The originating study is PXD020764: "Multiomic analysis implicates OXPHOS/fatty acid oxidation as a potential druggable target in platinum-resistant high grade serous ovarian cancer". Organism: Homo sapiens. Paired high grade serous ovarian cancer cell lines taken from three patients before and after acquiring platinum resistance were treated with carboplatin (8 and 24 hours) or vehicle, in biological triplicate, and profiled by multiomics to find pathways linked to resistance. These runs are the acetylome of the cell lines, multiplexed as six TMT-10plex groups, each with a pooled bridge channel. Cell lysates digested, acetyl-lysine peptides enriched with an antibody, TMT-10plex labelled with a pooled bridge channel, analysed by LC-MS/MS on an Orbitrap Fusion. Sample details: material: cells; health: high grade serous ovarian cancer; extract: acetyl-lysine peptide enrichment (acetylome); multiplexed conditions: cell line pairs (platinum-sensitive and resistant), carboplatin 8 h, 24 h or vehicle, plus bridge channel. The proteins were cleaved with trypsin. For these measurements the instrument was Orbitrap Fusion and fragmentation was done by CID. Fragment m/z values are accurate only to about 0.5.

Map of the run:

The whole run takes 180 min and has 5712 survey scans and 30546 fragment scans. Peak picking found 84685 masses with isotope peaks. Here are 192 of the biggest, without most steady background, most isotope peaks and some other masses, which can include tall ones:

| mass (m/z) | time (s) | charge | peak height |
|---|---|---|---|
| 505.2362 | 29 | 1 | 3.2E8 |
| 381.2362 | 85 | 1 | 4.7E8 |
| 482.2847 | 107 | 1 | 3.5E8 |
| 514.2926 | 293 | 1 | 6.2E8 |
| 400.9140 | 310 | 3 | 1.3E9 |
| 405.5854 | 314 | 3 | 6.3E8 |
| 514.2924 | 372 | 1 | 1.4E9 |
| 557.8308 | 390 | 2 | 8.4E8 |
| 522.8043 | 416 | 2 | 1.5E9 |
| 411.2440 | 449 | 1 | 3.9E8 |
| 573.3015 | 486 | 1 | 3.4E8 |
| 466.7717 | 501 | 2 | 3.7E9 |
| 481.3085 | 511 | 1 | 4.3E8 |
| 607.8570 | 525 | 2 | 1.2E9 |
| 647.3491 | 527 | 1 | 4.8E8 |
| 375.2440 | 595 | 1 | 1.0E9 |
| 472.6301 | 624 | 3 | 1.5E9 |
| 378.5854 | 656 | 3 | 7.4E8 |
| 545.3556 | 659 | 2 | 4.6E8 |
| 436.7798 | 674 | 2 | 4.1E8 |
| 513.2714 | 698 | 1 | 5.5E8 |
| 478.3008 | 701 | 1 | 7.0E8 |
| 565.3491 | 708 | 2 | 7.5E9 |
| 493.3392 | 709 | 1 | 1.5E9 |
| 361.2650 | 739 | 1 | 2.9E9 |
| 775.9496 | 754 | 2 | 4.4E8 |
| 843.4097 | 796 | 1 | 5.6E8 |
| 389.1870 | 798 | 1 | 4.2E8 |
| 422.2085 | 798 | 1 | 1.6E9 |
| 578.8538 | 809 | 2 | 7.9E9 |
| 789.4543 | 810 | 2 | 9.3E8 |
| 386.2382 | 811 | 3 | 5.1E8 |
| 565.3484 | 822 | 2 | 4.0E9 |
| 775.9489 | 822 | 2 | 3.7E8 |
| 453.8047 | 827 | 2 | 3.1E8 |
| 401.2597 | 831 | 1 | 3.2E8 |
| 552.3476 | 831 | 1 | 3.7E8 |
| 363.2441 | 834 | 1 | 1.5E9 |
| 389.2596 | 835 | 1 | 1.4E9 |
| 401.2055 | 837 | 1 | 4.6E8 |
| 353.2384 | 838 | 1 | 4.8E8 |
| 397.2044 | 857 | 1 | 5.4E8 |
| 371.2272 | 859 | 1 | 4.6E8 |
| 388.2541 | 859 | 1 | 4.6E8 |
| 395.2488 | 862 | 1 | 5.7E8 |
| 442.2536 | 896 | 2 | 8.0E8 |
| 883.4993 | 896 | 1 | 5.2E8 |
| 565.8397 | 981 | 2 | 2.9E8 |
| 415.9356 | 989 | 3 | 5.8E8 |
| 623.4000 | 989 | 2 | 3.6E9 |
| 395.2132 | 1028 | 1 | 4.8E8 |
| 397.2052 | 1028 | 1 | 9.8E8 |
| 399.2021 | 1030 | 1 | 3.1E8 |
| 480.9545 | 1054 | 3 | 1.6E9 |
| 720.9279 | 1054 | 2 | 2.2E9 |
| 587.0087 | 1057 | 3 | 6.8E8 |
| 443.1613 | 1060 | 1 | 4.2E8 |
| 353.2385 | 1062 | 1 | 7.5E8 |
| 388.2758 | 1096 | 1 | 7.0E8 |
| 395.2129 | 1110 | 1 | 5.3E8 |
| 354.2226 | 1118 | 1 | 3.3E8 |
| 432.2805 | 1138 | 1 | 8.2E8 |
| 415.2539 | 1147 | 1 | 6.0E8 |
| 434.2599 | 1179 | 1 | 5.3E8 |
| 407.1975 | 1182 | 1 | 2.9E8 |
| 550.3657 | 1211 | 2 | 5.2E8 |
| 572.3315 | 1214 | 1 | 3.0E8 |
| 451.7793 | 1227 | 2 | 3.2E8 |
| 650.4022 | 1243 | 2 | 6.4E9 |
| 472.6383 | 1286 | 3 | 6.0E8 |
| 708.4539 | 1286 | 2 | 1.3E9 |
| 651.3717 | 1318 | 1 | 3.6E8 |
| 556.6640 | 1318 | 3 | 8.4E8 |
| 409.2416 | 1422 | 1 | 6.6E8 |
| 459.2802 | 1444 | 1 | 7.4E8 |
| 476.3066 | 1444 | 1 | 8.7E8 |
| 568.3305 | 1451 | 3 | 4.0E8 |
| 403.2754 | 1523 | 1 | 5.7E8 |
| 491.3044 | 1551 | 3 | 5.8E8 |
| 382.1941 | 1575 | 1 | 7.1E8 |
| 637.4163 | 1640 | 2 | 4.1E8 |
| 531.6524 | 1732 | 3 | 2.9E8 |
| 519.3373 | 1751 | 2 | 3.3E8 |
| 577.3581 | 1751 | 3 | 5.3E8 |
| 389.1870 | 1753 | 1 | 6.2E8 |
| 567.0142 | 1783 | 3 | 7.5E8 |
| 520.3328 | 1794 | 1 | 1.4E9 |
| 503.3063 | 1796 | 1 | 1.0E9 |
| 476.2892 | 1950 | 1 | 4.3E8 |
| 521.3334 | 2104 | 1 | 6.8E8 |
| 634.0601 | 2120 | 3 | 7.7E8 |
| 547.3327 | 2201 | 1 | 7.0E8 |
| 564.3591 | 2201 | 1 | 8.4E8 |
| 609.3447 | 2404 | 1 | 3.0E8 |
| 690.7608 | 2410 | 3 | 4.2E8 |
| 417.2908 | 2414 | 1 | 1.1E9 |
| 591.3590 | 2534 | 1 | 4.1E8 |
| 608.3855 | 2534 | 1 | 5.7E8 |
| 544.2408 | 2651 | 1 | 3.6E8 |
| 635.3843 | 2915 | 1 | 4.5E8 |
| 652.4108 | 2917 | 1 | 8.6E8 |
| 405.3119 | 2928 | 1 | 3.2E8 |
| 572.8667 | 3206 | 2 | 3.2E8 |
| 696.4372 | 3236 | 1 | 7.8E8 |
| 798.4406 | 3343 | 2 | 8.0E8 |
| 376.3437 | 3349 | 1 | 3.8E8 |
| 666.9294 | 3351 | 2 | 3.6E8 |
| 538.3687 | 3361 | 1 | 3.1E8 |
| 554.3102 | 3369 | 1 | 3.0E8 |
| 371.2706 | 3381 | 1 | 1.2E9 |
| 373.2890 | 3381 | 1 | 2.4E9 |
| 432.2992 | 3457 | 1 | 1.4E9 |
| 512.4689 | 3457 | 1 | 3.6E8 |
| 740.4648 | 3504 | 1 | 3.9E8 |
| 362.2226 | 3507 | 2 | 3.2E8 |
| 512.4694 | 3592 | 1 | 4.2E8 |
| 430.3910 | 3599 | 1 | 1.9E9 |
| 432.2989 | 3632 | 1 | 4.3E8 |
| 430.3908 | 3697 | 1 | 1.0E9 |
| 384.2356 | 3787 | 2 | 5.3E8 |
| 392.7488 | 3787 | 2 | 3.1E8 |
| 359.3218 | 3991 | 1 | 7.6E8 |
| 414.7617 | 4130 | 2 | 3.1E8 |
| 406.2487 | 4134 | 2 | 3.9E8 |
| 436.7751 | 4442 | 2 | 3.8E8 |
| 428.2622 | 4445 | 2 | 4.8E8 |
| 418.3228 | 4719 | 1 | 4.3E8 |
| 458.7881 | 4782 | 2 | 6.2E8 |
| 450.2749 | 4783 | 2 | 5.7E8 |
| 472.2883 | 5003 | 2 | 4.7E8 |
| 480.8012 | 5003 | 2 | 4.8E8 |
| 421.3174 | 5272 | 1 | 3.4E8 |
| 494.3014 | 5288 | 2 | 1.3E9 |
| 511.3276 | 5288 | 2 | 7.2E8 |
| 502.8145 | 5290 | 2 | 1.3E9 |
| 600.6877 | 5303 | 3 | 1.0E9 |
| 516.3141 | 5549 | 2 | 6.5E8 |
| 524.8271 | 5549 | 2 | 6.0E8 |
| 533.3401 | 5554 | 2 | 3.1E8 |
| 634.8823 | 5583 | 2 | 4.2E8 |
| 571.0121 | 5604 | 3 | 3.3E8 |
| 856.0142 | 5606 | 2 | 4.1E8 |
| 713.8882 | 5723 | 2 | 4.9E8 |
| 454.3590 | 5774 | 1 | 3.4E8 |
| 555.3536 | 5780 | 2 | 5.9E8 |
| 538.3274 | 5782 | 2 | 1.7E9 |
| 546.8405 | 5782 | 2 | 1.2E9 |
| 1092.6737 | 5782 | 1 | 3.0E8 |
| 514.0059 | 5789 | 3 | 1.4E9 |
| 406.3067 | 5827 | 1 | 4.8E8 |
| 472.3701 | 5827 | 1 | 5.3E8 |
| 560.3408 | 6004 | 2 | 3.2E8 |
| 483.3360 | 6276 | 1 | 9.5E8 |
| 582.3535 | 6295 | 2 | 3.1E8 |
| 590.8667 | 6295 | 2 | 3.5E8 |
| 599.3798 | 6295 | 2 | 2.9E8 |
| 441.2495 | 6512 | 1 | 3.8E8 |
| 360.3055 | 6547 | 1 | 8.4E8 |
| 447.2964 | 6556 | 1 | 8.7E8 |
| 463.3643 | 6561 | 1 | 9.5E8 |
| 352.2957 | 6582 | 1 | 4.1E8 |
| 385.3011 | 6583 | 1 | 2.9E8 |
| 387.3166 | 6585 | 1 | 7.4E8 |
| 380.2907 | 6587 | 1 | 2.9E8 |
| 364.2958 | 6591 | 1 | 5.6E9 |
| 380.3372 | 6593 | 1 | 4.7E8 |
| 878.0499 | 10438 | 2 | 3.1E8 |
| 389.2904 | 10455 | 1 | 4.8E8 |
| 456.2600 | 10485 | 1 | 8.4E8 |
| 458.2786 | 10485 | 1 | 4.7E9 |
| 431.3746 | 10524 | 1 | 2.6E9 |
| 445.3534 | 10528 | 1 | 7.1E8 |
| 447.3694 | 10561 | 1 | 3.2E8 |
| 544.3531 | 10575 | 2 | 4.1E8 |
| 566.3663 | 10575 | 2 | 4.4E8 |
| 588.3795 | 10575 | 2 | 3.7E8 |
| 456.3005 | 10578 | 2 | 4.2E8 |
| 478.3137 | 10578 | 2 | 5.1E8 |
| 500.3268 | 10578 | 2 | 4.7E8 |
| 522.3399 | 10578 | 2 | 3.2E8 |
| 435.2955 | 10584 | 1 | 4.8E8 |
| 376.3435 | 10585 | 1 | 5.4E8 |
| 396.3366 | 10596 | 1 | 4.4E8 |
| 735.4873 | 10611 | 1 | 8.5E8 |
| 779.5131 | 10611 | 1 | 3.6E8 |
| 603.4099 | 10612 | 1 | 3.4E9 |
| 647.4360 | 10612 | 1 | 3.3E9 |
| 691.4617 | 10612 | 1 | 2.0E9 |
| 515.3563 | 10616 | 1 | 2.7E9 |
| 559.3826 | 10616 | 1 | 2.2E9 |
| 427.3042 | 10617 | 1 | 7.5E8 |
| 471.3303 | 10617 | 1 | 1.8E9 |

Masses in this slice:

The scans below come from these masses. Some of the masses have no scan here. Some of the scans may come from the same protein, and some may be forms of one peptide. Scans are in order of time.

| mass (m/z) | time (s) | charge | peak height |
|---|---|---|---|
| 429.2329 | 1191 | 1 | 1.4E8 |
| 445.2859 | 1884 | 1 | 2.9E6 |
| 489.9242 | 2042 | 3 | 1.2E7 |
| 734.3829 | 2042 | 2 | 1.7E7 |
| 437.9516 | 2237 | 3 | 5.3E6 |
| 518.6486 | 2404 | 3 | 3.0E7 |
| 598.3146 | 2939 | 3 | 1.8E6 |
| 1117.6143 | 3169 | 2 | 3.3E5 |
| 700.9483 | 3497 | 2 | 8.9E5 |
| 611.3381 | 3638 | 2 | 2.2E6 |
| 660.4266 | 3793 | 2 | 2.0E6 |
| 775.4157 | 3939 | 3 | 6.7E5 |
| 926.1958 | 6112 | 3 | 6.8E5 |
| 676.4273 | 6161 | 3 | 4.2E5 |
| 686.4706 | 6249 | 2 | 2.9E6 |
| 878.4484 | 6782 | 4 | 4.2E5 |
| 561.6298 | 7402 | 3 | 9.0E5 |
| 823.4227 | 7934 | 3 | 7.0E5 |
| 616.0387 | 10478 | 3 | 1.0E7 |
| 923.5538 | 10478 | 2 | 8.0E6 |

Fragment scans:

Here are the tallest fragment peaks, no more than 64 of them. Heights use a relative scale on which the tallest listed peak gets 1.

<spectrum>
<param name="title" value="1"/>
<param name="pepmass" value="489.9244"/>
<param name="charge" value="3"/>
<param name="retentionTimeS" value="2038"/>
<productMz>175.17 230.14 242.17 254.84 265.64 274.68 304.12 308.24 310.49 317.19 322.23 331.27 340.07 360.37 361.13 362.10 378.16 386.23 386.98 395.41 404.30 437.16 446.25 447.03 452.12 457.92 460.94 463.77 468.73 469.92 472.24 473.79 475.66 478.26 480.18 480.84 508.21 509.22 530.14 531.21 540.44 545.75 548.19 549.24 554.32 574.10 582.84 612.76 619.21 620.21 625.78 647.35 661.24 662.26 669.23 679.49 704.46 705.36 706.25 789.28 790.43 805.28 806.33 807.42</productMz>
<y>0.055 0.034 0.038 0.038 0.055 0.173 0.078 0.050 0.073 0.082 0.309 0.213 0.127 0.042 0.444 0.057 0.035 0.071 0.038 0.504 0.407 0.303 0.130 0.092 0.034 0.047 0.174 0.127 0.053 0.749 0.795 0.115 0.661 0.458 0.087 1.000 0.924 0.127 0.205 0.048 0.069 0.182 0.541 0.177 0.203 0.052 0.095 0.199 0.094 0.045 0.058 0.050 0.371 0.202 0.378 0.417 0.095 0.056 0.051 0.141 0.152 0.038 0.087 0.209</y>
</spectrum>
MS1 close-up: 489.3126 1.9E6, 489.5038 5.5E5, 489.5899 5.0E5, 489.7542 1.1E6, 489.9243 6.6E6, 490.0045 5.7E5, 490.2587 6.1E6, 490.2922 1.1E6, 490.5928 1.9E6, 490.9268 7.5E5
Fragment matches:
* 175.17 = y1
* 304.12 = y2
* 361.13 = y3
* 508.21 = y4
* 340.07 = y5 2+
* 807.42 = y6
* 404.30 = y6 2+
* 460.94 = y7 2+
* 548.19 = b3
* 274.68 = b3 2+
* 661.24 = b4
* 790.43 = b5
* 480.84 = b6 2+
* 554.32 = b7 2+
* 582.84 = b8 2+
* 647.35 = b9 2+
* 789.28 = y6-H2O
* 530.14 = b3-H2O
* 545.75 = b7-NH3 2+ or b7-H2O 2+
* 509.22 = y4 13C
* 531.21 = b3-H2O 13C
* 549.24 = b3 13C
* 662.26 = b4 13C
Putative IDs:
1. [TMT6plex]-C[Carbamidomethyl]ASIQ[Deamidated]K[Acetyl]FGER, 90%
Source protein: Albumin (ALB, P02769, Bos taurus), a common contaminant

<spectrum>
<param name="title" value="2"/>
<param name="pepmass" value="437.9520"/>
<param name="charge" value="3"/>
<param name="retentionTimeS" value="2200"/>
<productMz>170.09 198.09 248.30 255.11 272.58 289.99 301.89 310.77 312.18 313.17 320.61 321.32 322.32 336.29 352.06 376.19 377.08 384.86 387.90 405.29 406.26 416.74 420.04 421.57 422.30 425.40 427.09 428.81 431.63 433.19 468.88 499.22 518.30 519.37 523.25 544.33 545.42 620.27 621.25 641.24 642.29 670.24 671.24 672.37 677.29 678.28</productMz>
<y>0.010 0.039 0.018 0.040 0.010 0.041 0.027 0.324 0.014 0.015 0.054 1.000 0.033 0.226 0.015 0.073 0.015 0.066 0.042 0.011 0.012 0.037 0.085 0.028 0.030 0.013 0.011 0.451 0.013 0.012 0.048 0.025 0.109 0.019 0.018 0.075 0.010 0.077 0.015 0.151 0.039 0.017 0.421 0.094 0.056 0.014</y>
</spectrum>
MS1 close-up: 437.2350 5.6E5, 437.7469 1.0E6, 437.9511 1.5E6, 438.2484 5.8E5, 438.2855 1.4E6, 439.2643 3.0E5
Fragment matches:
* 544.33 = y3
* 641.24 = y4
* 321.32 = y4 2+
* 428.81 = y6 2+
* 671.24 = b4
* 336.29 = b4 2+
* 468.88 = b7 2+
* 420.04 = y6-H2O 2+ or y6-NH3 2+
* 545.42 = y3 13C
* 642.29 = y4 13C
* 672.37 = b4 13C
Putative IDs:
1. [TMT6plex]-LLSQPPAK[TMT6plex], 80%
Source protein: Histone-lysine N-methyltransferase, H3 lysine-36 specific (NSD1, Q96L73), if the peptide is right

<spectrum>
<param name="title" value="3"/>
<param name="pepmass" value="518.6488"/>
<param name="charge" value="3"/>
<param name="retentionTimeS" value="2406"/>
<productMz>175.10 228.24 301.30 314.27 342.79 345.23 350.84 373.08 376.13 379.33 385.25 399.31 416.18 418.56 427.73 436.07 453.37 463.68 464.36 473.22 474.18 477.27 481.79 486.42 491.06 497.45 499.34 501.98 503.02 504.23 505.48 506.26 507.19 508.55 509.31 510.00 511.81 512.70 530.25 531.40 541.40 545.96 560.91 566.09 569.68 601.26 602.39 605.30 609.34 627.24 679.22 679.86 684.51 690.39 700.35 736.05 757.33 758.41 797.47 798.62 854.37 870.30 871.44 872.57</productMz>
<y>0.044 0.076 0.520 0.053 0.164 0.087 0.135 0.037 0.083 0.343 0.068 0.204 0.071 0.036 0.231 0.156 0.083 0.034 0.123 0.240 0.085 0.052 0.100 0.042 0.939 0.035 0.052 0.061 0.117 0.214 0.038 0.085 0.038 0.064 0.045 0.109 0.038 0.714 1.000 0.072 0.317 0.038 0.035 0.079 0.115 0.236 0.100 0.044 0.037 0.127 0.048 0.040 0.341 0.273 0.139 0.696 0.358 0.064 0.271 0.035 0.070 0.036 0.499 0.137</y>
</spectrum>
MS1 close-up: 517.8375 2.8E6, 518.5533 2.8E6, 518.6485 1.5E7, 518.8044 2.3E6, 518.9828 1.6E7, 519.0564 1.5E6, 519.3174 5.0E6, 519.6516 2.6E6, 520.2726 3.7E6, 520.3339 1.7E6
Fragment matches:
* 376.13 = y1
* 473.22 = y2
* 530.25 = y3
* 700.35 = y4
* 350.84 = y4 2+
* 627.24 = y9 2+
* 301.30 = b1
* 854.37 = b6
* 427.73 = b6 2+
* 541.40 = b8 2+
* 499.34 = a3
* 474.18 = y2 13C
* 531.40 = y3 13C
Putative IDs:
1. [TMT6plex]-APEVDIK[Acetyl]GPK[TMT6plex], 65%
Source protein: Neuroblast differentiation-associated protein AHNAK (AHNAK, Q09666), if the peptide is right

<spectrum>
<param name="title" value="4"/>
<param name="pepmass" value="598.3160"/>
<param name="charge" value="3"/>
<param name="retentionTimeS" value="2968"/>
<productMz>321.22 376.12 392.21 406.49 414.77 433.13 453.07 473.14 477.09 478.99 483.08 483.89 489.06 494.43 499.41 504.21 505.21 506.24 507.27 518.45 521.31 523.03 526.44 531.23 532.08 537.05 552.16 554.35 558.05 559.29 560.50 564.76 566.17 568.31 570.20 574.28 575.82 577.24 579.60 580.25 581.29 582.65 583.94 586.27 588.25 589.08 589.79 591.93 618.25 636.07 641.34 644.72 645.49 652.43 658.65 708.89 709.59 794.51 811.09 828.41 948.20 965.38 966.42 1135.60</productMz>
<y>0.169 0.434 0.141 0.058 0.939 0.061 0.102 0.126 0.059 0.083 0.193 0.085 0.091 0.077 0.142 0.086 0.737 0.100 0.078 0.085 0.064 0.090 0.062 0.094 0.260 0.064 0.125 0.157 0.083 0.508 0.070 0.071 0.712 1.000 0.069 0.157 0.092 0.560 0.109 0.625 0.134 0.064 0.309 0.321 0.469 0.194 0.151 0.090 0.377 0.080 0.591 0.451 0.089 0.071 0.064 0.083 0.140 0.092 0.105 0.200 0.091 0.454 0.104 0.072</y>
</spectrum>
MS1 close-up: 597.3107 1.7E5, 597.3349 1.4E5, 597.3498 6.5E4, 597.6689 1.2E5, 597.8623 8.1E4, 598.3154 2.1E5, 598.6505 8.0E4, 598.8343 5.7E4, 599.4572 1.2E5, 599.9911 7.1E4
Fragment matches:
* 376.12 = y1
* 505.21 = y2
* 618.25 = y3
* 828.41 = y5
* 414.77 = y5 2+
* 483.08 = b5 2+
* 531.23 = b6 2+
* 588.25 = b7 2+
* 644.72 = b8 2+
* 591.93 = p-H2O 3+
* 506.24 = y2 13C
Putative IDs:
1. [TMT6plex]-EC[Carbamidomethyl]C[Carbamidomethyl]DK[Acetyl]PLLEK[TMT6plex] isolated at M+1, 85%
Source protein: Albumin (ALB, P02769, Bos taurus), a common contaminant

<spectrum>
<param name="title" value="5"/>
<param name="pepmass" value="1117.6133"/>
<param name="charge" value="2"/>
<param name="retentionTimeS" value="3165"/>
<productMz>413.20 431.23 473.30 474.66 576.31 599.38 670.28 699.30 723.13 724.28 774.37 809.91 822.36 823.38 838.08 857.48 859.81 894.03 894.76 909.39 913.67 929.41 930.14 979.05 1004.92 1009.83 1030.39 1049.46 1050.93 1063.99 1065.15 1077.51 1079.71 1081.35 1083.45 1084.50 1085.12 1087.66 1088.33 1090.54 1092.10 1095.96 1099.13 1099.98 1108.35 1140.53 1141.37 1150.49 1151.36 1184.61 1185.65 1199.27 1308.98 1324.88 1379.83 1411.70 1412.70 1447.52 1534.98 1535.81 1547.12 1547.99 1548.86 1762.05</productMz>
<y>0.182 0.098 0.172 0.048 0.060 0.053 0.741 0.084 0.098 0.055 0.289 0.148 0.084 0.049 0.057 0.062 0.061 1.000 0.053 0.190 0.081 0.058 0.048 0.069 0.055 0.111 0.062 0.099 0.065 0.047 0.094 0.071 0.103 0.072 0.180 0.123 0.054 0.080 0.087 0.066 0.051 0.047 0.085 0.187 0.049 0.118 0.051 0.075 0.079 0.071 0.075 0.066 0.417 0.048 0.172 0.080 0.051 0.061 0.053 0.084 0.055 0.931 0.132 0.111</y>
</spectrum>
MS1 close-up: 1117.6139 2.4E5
Fragment matches:
* 473.30 = y2
* 699.30 = y4
* 857.48 = y6
* 1083.45 = y8
* 1184.61 = y9
* 1411.70 = y11
* 576.31 = b4
* 723.13 = b5
* 822.36 = b6
* 1049.46 = b8
* 1150.49 = b9
* 1447.52 = b12
* 929.41 = b16 2+
* 724.28 = b5 13C
* 823.38 = b6 13C
* 1084.50 = y8 13C
* 1412.70 = y11 13C
Putative IDs:
1. [TMT6plex]-TSSAFVGK[Acetyl]TPEASPEPK[TMT6plex] isolated at M+1, 90%
Source protein: 26S proteasome non-ATPase regulatory subunit 1 (PSMD1, Q99460)

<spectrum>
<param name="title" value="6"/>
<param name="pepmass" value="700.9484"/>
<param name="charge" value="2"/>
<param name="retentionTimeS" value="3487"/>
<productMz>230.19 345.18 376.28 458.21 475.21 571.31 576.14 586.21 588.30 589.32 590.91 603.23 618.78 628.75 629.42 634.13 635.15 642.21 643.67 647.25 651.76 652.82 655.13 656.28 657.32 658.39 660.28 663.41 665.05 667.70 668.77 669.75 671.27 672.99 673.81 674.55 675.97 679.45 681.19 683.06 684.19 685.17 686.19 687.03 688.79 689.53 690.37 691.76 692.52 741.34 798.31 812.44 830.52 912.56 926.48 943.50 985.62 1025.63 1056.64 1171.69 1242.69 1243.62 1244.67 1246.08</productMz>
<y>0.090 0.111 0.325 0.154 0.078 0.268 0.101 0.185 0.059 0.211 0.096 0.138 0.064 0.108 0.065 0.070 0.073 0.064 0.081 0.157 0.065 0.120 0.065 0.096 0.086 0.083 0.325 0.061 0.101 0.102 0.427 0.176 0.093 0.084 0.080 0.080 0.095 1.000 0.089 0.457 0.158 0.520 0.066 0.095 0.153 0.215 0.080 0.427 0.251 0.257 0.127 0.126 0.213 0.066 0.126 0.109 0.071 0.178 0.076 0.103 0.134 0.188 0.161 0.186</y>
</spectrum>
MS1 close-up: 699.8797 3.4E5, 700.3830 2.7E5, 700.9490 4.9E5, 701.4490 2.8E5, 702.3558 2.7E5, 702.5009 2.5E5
Fragment matches:
* 376.28 = y1
* 475.21 = y2
* 589.32 = y3
* 660.28 = y4
* 830.52 = y5
* 943.50 = y6
* 1056.64 = y7
* 345.18 = b1
* 458.21 = b2
* 571.31 = b3
* 741.34 = b4
* 812.44 = b5
* 926.48 = b6
* 1025.63 = b7
* 642.21 = y4-H2O
* 691.76 = p-H2O 2+
Putative IDs:
1. [TMT6plex]-DLLK[Acetyl]ANVK[TMT6plex], 99%
Source protein: Malate dehydrogenase, cytoplasmic (MDH1, P40925)

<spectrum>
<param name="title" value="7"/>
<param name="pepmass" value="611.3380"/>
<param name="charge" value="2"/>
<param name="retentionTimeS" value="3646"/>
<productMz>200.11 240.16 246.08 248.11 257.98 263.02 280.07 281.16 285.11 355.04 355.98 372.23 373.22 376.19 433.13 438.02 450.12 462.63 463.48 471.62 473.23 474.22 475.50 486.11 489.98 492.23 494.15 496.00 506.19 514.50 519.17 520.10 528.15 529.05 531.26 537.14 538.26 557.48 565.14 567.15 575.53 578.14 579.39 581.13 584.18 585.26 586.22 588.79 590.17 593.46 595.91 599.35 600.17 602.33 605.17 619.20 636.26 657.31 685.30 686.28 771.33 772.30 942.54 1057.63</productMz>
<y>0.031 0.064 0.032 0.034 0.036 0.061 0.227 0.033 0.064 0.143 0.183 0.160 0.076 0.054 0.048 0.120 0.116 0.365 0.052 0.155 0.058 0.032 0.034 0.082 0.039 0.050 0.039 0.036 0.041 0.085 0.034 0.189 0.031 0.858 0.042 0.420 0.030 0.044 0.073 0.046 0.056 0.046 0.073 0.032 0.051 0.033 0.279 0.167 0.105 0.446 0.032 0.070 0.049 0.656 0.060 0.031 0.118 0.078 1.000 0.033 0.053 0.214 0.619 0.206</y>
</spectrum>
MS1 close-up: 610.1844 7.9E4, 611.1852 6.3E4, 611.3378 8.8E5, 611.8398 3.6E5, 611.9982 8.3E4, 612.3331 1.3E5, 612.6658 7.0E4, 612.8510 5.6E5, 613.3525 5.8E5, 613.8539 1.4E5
Fragment matches:
* 280.07 = y2
* 450.12 = y3
* 537.14 = y4
* 636.26 = y5
* 473.23 = b3
* 586.22 = b4
* 685.30 = b5
* 772.30 = b6
* 942.54 = b7
* 471.62 = b7 2+
* 263.02 = y2-NH3
* 433.13 = y3-NH3
* 519.17 = y4-H2O
* 520.10 = y4-NH3
* 619.20 = y5-NH3
* 657.31 = a5
* 602.33 = p-H2O 2+
* 538.26 = y4 13C
* 686.28 = b5 13C
Putative IDs:
1. [TMT6plex]-ADGIVSK[Acetyl]NF, 99%
Source protein: Small ribosomal subunit protein eS21 (RPS21, P63220)

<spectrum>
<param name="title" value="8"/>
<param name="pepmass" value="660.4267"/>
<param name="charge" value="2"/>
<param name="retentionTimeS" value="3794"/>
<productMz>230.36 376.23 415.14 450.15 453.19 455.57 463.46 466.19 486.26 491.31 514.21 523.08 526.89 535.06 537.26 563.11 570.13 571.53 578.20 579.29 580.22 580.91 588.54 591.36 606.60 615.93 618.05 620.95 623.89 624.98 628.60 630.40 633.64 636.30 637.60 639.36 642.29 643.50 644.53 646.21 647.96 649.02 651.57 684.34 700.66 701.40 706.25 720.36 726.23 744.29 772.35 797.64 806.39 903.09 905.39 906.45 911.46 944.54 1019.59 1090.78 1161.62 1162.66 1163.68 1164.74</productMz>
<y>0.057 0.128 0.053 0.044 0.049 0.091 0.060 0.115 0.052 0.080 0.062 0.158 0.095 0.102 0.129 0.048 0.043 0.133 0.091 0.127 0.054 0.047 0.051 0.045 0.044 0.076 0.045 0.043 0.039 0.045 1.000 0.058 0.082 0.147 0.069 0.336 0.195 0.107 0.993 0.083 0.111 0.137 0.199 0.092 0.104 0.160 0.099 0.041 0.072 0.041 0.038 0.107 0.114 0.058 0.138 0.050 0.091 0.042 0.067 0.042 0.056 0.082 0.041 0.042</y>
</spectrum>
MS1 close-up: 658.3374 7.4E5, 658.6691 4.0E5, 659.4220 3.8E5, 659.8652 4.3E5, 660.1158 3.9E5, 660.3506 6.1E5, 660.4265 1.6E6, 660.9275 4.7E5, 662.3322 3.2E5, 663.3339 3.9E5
Fragment matches:
* 376.23 = y1
* 523.08 = y2
* 636.30 = y3
* 806.39 = y4
* 905.39 = y5
* 453.19 = y5 2+
* 1019.59 = y6
* 415.14 = b2
* 514.21 = b3
* 684.34 = b4
* 797.64 = b5
* 944.54 = b6
* 486.26 = a3
* 651.57 = p-H2O 2+
* 906.45 = y5 13C
Putative IDs:
1. [TMT6plex]-ANVK[Acetyl]IFK[TMT6plex], 99%
Source protein: Malate dehydrogenase, cytoplasmic (MDH1, P40925)

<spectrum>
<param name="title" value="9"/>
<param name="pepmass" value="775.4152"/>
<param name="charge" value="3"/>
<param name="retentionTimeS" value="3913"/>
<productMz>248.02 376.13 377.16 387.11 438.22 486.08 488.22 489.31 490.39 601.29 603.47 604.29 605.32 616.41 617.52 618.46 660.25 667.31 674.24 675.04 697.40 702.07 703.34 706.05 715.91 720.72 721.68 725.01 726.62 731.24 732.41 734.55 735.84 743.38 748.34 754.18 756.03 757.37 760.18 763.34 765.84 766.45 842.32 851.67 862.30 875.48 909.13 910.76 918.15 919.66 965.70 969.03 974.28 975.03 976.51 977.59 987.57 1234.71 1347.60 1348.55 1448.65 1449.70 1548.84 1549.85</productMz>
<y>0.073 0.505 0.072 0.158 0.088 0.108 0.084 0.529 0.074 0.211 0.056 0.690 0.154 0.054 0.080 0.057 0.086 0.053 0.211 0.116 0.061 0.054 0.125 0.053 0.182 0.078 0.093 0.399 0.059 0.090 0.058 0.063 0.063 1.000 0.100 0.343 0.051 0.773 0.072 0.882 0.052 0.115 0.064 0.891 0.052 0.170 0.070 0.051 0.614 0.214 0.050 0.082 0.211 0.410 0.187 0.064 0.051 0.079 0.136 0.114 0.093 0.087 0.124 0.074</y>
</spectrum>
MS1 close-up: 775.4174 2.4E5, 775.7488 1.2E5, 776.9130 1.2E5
Fragment matches:
* 376.13 = y1
* 875.48 = y5
* 438.22 = y5 2+
* 918.15 = y11 2+
* 488.22 = b2
* 1234.71 = b6
* 667.31 = b7 2+
* 1448.65 = b8
* 725.01 = b8 2+
* 715.91 = b8-H2O 2+
* 601.29 = y8-NH3 2+ or y8-H2O 2+
* 377.16 = y1 13C
* 1449.70 = b8 13C
Putative IDs:
1. [TMT6plex]-EEEK[TMT6plex]MEVDEAEK[Acetyl]K[TMT6plex] isolated at M+1, 95%
Source protein: 26S proteasome non-ATPase regulatory subunit 1 (PSMD1, Q99460)

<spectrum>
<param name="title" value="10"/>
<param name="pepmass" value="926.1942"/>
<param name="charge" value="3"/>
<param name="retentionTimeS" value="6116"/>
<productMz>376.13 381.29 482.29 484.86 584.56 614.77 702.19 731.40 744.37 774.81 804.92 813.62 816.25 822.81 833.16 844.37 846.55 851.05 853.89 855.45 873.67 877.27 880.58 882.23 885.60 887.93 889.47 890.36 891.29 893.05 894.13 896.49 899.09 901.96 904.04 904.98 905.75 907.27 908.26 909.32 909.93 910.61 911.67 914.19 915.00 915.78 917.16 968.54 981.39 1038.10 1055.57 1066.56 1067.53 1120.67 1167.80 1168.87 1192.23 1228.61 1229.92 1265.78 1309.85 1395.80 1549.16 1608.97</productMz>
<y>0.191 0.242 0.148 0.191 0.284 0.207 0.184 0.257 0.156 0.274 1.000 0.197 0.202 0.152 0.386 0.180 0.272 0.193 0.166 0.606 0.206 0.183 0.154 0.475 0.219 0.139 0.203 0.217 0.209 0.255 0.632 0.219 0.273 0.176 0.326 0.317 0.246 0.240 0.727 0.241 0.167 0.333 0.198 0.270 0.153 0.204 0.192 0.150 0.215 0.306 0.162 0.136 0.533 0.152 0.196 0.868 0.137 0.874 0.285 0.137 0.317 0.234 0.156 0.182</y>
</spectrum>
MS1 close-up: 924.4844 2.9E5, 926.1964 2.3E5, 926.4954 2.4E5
Fragment matches:
* 376.13 = y1
* 1228.61 = y8
* 614.77 = y8 2+
* 1608.97 = y11
* 804.92 = y11 2+
* 968.54 = b7
* 1067.53 = b8
* 1168.87 = b9
* 1265.78 = b10
* 774.81 = b12 2+
* 1038.10 = b17 2+
* 846.55 = y12-H2O 2+
* 1192.23 = b19-H2O 2+
* 855.45 = b6 or y12 2+
Putative IDs:
1. [TMT6plex]-ANLQQAIVTPLK[Acetyl]PVDNTYYK[TMT6plex], 90%
Source protein: Targeting protein for Xklp2 (TPX2, Q9ULW0)

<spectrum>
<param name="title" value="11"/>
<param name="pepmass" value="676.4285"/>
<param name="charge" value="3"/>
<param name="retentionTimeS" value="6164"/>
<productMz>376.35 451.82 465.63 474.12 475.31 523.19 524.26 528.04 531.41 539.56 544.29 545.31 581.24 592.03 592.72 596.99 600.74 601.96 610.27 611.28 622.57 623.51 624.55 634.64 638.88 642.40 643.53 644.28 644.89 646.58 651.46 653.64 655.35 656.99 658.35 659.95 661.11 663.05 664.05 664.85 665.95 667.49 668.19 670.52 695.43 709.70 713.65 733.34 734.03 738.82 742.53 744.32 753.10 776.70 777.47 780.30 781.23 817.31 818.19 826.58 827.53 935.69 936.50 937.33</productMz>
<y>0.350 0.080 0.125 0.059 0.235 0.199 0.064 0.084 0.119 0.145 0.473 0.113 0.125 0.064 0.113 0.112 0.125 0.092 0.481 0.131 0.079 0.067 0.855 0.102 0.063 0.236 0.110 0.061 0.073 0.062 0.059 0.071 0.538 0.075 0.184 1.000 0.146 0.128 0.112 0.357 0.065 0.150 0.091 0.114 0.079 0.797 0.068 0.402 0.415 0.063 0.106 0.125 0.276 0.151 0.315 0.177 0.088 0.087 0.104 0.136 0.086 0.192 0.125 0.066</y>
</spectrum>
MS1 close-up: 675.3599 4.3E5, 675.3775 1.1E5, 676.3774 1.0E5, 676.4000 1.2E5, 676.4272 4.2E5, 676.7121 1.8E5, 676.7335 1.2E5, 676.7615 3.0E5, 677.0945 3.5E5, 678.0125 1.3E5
Fragment matches:
* 376.35 = y1
* 523.19 = y2
* 610.27 = y3
* 780.30 = y5
* 539.56 = b5 2+
* 624.55 = b6 2+
* 659.95 = b7 2+
* 709.70 = b8 2+
* 753.10 = b9 2+
* 826.58 = b10 2+
* 670.52 = p-H2O 3+
* 524.26 = y2 13C
* 611.28 = y3 13C
* 781.23 = y5 13C
Putative IDs:
1. [TMT6plex]-K[TMT6plex]FPVFK[Acetyl]AVSFK[TMT6plex], 99%
Source protein: Cystatin-B (CSTB, P04080)

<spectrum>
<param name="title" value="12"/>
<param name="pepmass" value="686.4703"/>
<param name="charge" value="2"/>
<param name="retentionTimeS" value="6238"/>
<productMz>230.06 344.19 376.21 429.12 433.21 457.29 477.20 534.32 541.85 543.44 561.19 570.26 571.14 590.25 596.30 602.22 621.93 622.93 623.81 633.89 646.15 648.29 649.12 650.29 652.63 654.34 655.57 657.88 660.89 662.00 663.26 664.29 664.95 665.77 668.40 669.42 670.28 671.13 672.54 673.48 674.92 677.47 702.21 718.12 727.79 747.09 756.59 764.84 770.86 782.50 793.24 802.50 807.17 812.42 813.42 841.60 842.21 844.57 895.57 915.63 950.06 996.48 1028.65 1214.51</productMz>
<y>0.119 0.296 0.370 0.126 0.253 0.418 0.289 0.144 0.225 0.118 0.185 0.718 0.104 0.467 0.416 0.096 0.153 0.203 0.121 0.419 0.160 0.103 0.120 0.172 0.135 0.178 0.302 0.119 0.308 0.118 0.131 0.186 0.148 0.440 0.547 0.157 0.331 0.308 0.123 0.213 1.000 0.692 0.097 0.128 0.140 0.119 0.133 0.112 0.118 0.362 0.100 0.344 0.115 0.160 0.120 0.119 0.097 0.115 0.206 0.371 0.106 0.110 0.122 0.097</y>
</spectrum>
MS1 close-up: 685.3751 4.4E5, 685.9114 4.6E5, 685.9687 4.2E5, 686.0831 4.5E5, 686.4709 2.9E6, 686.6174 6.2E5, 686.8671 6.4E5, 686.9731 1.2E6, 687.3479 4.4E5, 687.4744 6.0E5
Fragment matches:
* 376.21 = y1
* 477.20 = y2
* 590.25 = y3
* 802.50 = y5
* 915.63 = y6
* 1028.65 = y7
* 344.19 = b1
* 457.29 = b2
* 570.26 = b3
* 782.50 = b5
* 895.57 = b6
* 996.48 = b7
* 677.47 = p-H2O 2+
* 571.14 = b3 13C
Putative IDs:
1. [TMT6plex]-NILIVLTK[TMT6plex], 75%
Source protein: THO complex subunit 2 (THOC2, Q8NI27), if the peptide is right

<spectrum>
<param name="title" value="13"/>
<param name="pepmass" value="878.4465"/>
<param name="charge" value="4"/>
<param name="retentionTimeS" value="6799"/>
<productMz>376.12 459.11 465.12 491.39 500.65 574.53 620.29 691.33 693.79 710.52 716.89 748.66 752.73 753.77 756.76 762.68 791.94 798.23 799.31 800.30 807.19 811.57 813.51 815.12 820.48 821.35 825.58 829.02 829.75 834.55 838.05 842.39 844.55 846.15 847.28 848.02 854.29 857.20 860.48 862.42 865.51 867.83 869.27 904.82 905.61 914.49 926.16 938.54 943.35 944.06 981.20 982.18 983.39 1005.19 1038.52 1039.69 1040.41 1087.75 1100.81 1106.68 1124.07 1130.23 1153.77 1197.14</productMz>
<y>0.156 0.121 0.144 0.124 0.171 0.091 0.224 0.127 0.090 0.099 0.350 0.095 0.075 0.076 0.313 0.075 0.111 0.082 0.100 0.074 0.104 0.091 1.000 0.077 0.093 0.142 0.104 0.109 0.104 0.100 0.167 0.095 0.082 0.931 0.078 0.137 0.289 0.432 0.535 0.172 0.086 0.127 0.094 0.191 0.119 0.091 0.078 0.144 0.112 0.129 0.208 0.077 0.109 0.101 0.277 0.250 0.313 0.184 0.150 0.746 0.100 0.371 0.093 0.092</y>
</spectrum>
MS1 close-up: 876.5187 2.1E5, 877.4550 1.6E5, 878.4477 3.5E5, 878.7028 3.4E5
Fragment matches:
* 376.12 = y1
* 491.39 = y2
* 620.29 = y3
* 691.33 = y4
* 716.89 = y11 2+
* 944.06 = y15 2+
* 798.23 = b5
* 756.76 = b11 2+
* 926.16 = b14 2+
* 983.39 = b15 2+
* 1040.41 = b16 2+
* 821.35 = y5-NH3
Putative IDs:
1. [TMT6plex]-SHC[Carbamidomethyl]IAEVEK[Acetyl]DAIPEN[Deamidated]LPPLTADFAEDK[TMT6plex], 85%
Source protein: Albumin (ALB, P02769, Bos taurus), a common contaminant

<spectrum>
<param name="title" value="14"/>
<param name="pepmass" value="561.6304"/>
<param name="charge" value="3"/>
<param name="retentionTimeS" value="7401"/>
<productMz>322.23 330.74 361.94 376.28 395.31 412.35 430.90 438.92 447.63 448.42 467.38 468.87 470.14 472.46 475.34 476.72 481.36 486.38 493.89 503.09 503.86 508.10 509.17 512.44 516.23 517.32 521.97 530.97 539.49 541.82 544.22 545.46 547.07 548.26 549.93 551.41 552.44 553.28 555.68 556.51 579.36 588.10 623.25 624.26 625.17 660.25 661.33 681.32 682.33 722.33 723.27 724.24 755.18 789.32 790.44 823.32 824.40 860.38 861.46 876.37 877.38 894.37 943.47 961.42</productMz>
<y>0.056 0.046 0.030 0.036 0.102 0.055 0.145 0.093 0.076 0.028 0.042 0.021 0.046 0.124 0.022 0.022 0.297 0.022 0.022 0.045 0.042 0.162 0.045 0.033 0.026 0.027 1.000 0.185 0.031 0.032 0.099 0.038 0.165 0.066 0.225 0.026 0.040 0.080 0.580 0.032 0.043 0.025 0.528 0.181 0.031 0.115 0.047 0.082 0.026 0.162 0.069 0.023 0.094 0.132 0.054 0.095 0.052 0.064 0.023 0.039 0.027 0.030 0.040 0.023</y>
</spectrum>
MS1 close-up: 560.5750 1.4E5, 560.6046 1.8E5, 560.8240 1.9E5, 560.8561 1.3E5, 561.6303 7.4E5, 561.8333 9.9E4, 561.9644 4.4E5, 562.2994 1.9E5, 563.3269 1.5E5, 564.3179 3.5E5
Fragment matches:
* 322.23 = y2
* 508.10 = y3
* 623.25 = y4
* 722.33 = y5
* 823.32 = y6
* 894.37 = y7
* 547.07 = b3
* 660.25 = b4
* 789.32 = b5
* 395.31 = b5 2+
* 860.38 = b6
* 430.90 = b6 2+
* 961.42 = b7
* 481.36 = b7 2+
* 530.97 = b8 2+
* 681.32 = b10 2+
* 755.18 = b11 2+
* 472.46 = b7-H2O 2+
* 521.97 = b8-H2O 2+
* 555.68 = p-H2O 3+
* 509.17 = y3 13C
* 548.26 = b3 13C
* 624.26 = y4 13C
* 661.33 = b4 13C
* 723.27 = y5 13C
* 790.44 = b5 13C
* 824.40 = y6 13C
* 861.46 = b6 13C
Putative IDs:
1. [TMT6plex]-PGYLEATVDWFR, 99%
Source protein: Inorganic pyrophosphatase (PPA1, Q15181)

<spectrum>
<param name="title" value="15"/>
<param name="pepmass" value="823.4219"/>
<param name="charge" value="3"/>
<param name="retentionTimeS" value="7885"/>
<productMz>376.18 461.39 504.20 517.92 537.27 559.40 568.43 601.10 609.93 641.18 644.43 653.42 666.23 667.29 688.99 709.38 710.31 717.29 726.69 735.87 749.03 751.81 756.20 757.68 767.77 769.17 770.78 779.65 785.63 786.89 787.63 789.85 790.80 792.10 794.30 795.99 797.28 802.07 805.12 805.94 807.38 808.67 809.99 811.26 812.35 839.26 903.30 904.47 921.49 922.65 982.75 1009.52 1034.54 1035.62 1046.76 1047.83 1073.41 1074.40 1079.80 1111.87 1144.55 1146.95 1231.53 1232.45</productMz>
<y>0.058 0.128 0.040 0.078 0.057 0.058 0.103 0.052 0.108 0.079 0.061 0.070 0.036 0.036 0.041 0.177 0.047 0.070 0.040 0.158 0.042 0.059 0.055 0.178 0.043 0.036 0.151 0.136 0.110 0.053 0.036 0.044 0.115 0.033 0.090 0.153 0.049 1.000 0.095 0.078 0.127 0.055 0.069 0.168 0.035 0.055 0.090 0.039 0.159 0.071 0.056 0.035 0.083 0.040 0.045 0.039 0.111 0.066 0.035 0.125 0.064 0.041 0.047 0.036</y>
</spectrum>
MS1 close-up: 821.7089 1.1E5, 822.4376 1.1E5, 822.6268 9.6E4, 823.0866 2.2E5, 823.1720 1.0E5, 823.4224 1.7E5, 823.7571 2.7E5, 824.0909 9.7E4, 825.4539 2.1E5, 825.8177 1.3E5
Fragment matches: no ion series assigned
Putative IDs: no peptide assigned

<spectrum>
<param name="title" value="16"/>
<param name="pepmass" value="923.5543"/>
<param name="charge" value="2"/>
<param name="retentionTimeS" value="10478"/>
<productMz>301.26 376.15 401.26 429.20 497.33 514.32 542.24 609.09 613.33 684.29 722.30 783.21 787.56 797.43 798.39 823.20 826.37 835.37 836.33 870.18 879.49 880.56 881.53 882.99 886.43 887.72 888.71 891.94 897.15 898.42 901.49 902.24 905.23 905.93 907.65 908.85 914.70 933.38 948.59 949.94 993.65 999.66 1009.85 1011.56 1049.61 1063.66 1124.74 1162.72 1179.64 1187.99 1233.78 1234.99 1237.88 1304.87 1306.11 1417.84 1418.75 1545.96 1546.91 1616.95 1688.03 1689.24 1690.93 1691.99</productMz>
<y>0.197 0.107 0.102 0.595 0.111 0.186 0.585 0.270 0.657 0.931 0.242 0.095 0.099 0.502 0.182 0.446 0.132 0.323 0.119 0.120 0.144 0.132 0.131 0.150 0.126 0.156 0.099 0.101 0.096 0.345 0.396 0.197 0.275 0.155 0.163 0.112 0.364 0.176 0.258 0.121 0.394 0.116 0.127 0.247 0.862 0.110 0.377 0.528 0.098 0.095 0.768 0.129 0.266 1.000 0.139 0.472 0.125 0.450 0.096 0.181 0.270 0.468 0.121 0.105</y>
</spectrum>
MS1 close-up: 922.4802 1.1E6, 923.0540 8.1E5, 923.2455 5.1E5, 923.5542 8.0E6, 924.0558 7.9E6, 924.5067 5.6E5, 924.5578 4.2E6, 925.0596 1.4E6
Fragment matches:
* 609.09 = y5
* 722.30 = y6
* 835.37 = y7
* 948.59 = y8
* 1049.61 = y9
* 1162.72 = y10
* 1233.78 = y11
* 1304.87 = y12
* 1417.84 = y13
* 1545.96 = y14
* 301.26 = b1
* 429.20 = b2
* 542.24 = b3
* 613.33 = b4
* 684.29 = b5
* 797.43 = b6
* 898.42 = b7
* 1011.56 = b8
* 1124.74 = b9
* 1237.88 = b10
* 993.65 = b8-H2O
* 401.26 = a2
* 514.32 = a3
* 914.70 = p-H2O 2+
* 798.39 = b6 13C
* 836.33 = y7 13C
* 1418.75 = y13 13C
* 1546.91 = y14 13C
Putative IDs:
1. [TMT6plex]-AQLAAITLIIGTFER, 99%
Source protein: Vacuolar protein sorting-associated protein 35 (VPS35, Q96QK1)

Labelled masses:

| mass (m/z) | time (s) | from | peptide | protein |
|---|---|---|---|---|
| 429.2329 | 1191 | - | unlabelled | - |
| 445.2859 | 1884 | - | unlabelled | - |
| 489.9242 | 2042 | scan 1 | [TMT6plex]-C[Carbamidomethyl]ASIQ[Deamidated]K[Acetyl]FGER | ALB of Bos taurus, a contaminant |
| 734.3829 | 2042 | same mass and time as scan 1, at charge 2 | [TMT6plex]-C[Carbamidomethyl]ASIQ[Deamidated]K[Acetyl]FGER | ALB of Bos taurus, a contaminant |
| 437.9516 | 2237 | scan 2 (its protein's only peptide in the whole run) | [TMT6plex]-LLSQPPAK[TMT6plex] (uncertain) | NSD1, if the peptide is right (rests on one peptide) |
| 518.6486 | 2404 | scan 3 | [TMT6plex]-APEVDIK[Acetyl]GPK[TMT6plex] (uncertain) | AHNAK, if the peptide is right |
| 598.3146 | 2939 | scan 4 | [TMT6plex]-EC[Carbamidomethyl]C[Carbamidomethyl]DK[Acetyl]PLLEK[TMT6plex] isolated at M+1 | ALB of Bos taurus, a contaminant |
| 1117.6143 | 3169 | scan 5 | [TMT6plex]-TSSAFVGK[Acetyl]TPEASPEPK[TMT6plex] isolated at M+1 | PSMD1 |
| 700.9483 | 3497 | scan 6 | [TMT6plex]-DLLK[Acetyl]ANVK[TMT6plex] | MDH1 |
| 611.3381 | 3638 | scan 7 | [TMT6plex]-ADGIVSK[Acetyl]NF | RPS21 |
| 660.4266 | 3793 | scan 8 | [TMT6plex]-ANVK[Acetyl]IFK[TMT6plex] | MDH1 |
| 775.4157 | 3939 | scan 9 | [TMT6plex]-EEEK[TMT6plex]MEVDEAEK[Acetyl]K[TMT6plex] isolated at M+1 | PSMD1 |
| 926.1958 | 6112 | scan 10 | [TMT6plex]-ANLQQAIVTPLK[Acetyl]PVDNTYYK[TMT6plex] | TPX2 |
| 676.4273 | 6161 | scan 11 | [TMT6plex]-K[TMT6plex]FPVFK[Acetyl]AVSFK[TMT6plex] | CSTB |
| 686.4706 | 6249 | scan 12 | [TMT6plex]-NILIVLTK[TMT6plex] (uncertain) | THOC2, if the peptide is right |
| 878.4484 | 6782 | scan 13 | [TMT6plex]-SHC[Carbamidomethyl]IAEVEK[Acetyl]DAIPEN[Deamidated]LPPLTADFAEDK[TMT6plex] | ALB of Bos taurus, a contaminant |
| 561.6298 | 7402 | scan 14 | [TMT6plex]-PGYLEATVDWFR | PPA1 |
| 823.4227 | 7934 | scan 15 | unlabelled | - |
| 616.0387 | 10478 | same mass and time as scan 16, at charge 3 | [TMT6plex]-AQLAAITLIIGTFER | VPS35 |
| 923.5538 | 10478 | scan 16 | [TMT6plex]-AQLAAITLIIGTFER | VPS35 |

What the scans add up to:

- Scans 1, 4 and 13: 3 peptides of Albumin (ALB, P02769, Bos taurus), a common contaminant. These scans cover residues 223-232 and 300-336 of its 607 residues.
- Scans 5 and 9: 2 peptides of 26S proteasome non-ATPase regulatory subunit 1 (PSMD1, Q99460). These scans cover residues 303-319 and 850-862 of its 953 residues.
- Scans 6 and 8: 2 peptides of Malate dehydrogenase, cytoplasmic (MDH1, P40925). These scans cover residues 100-110 of its 334 residues.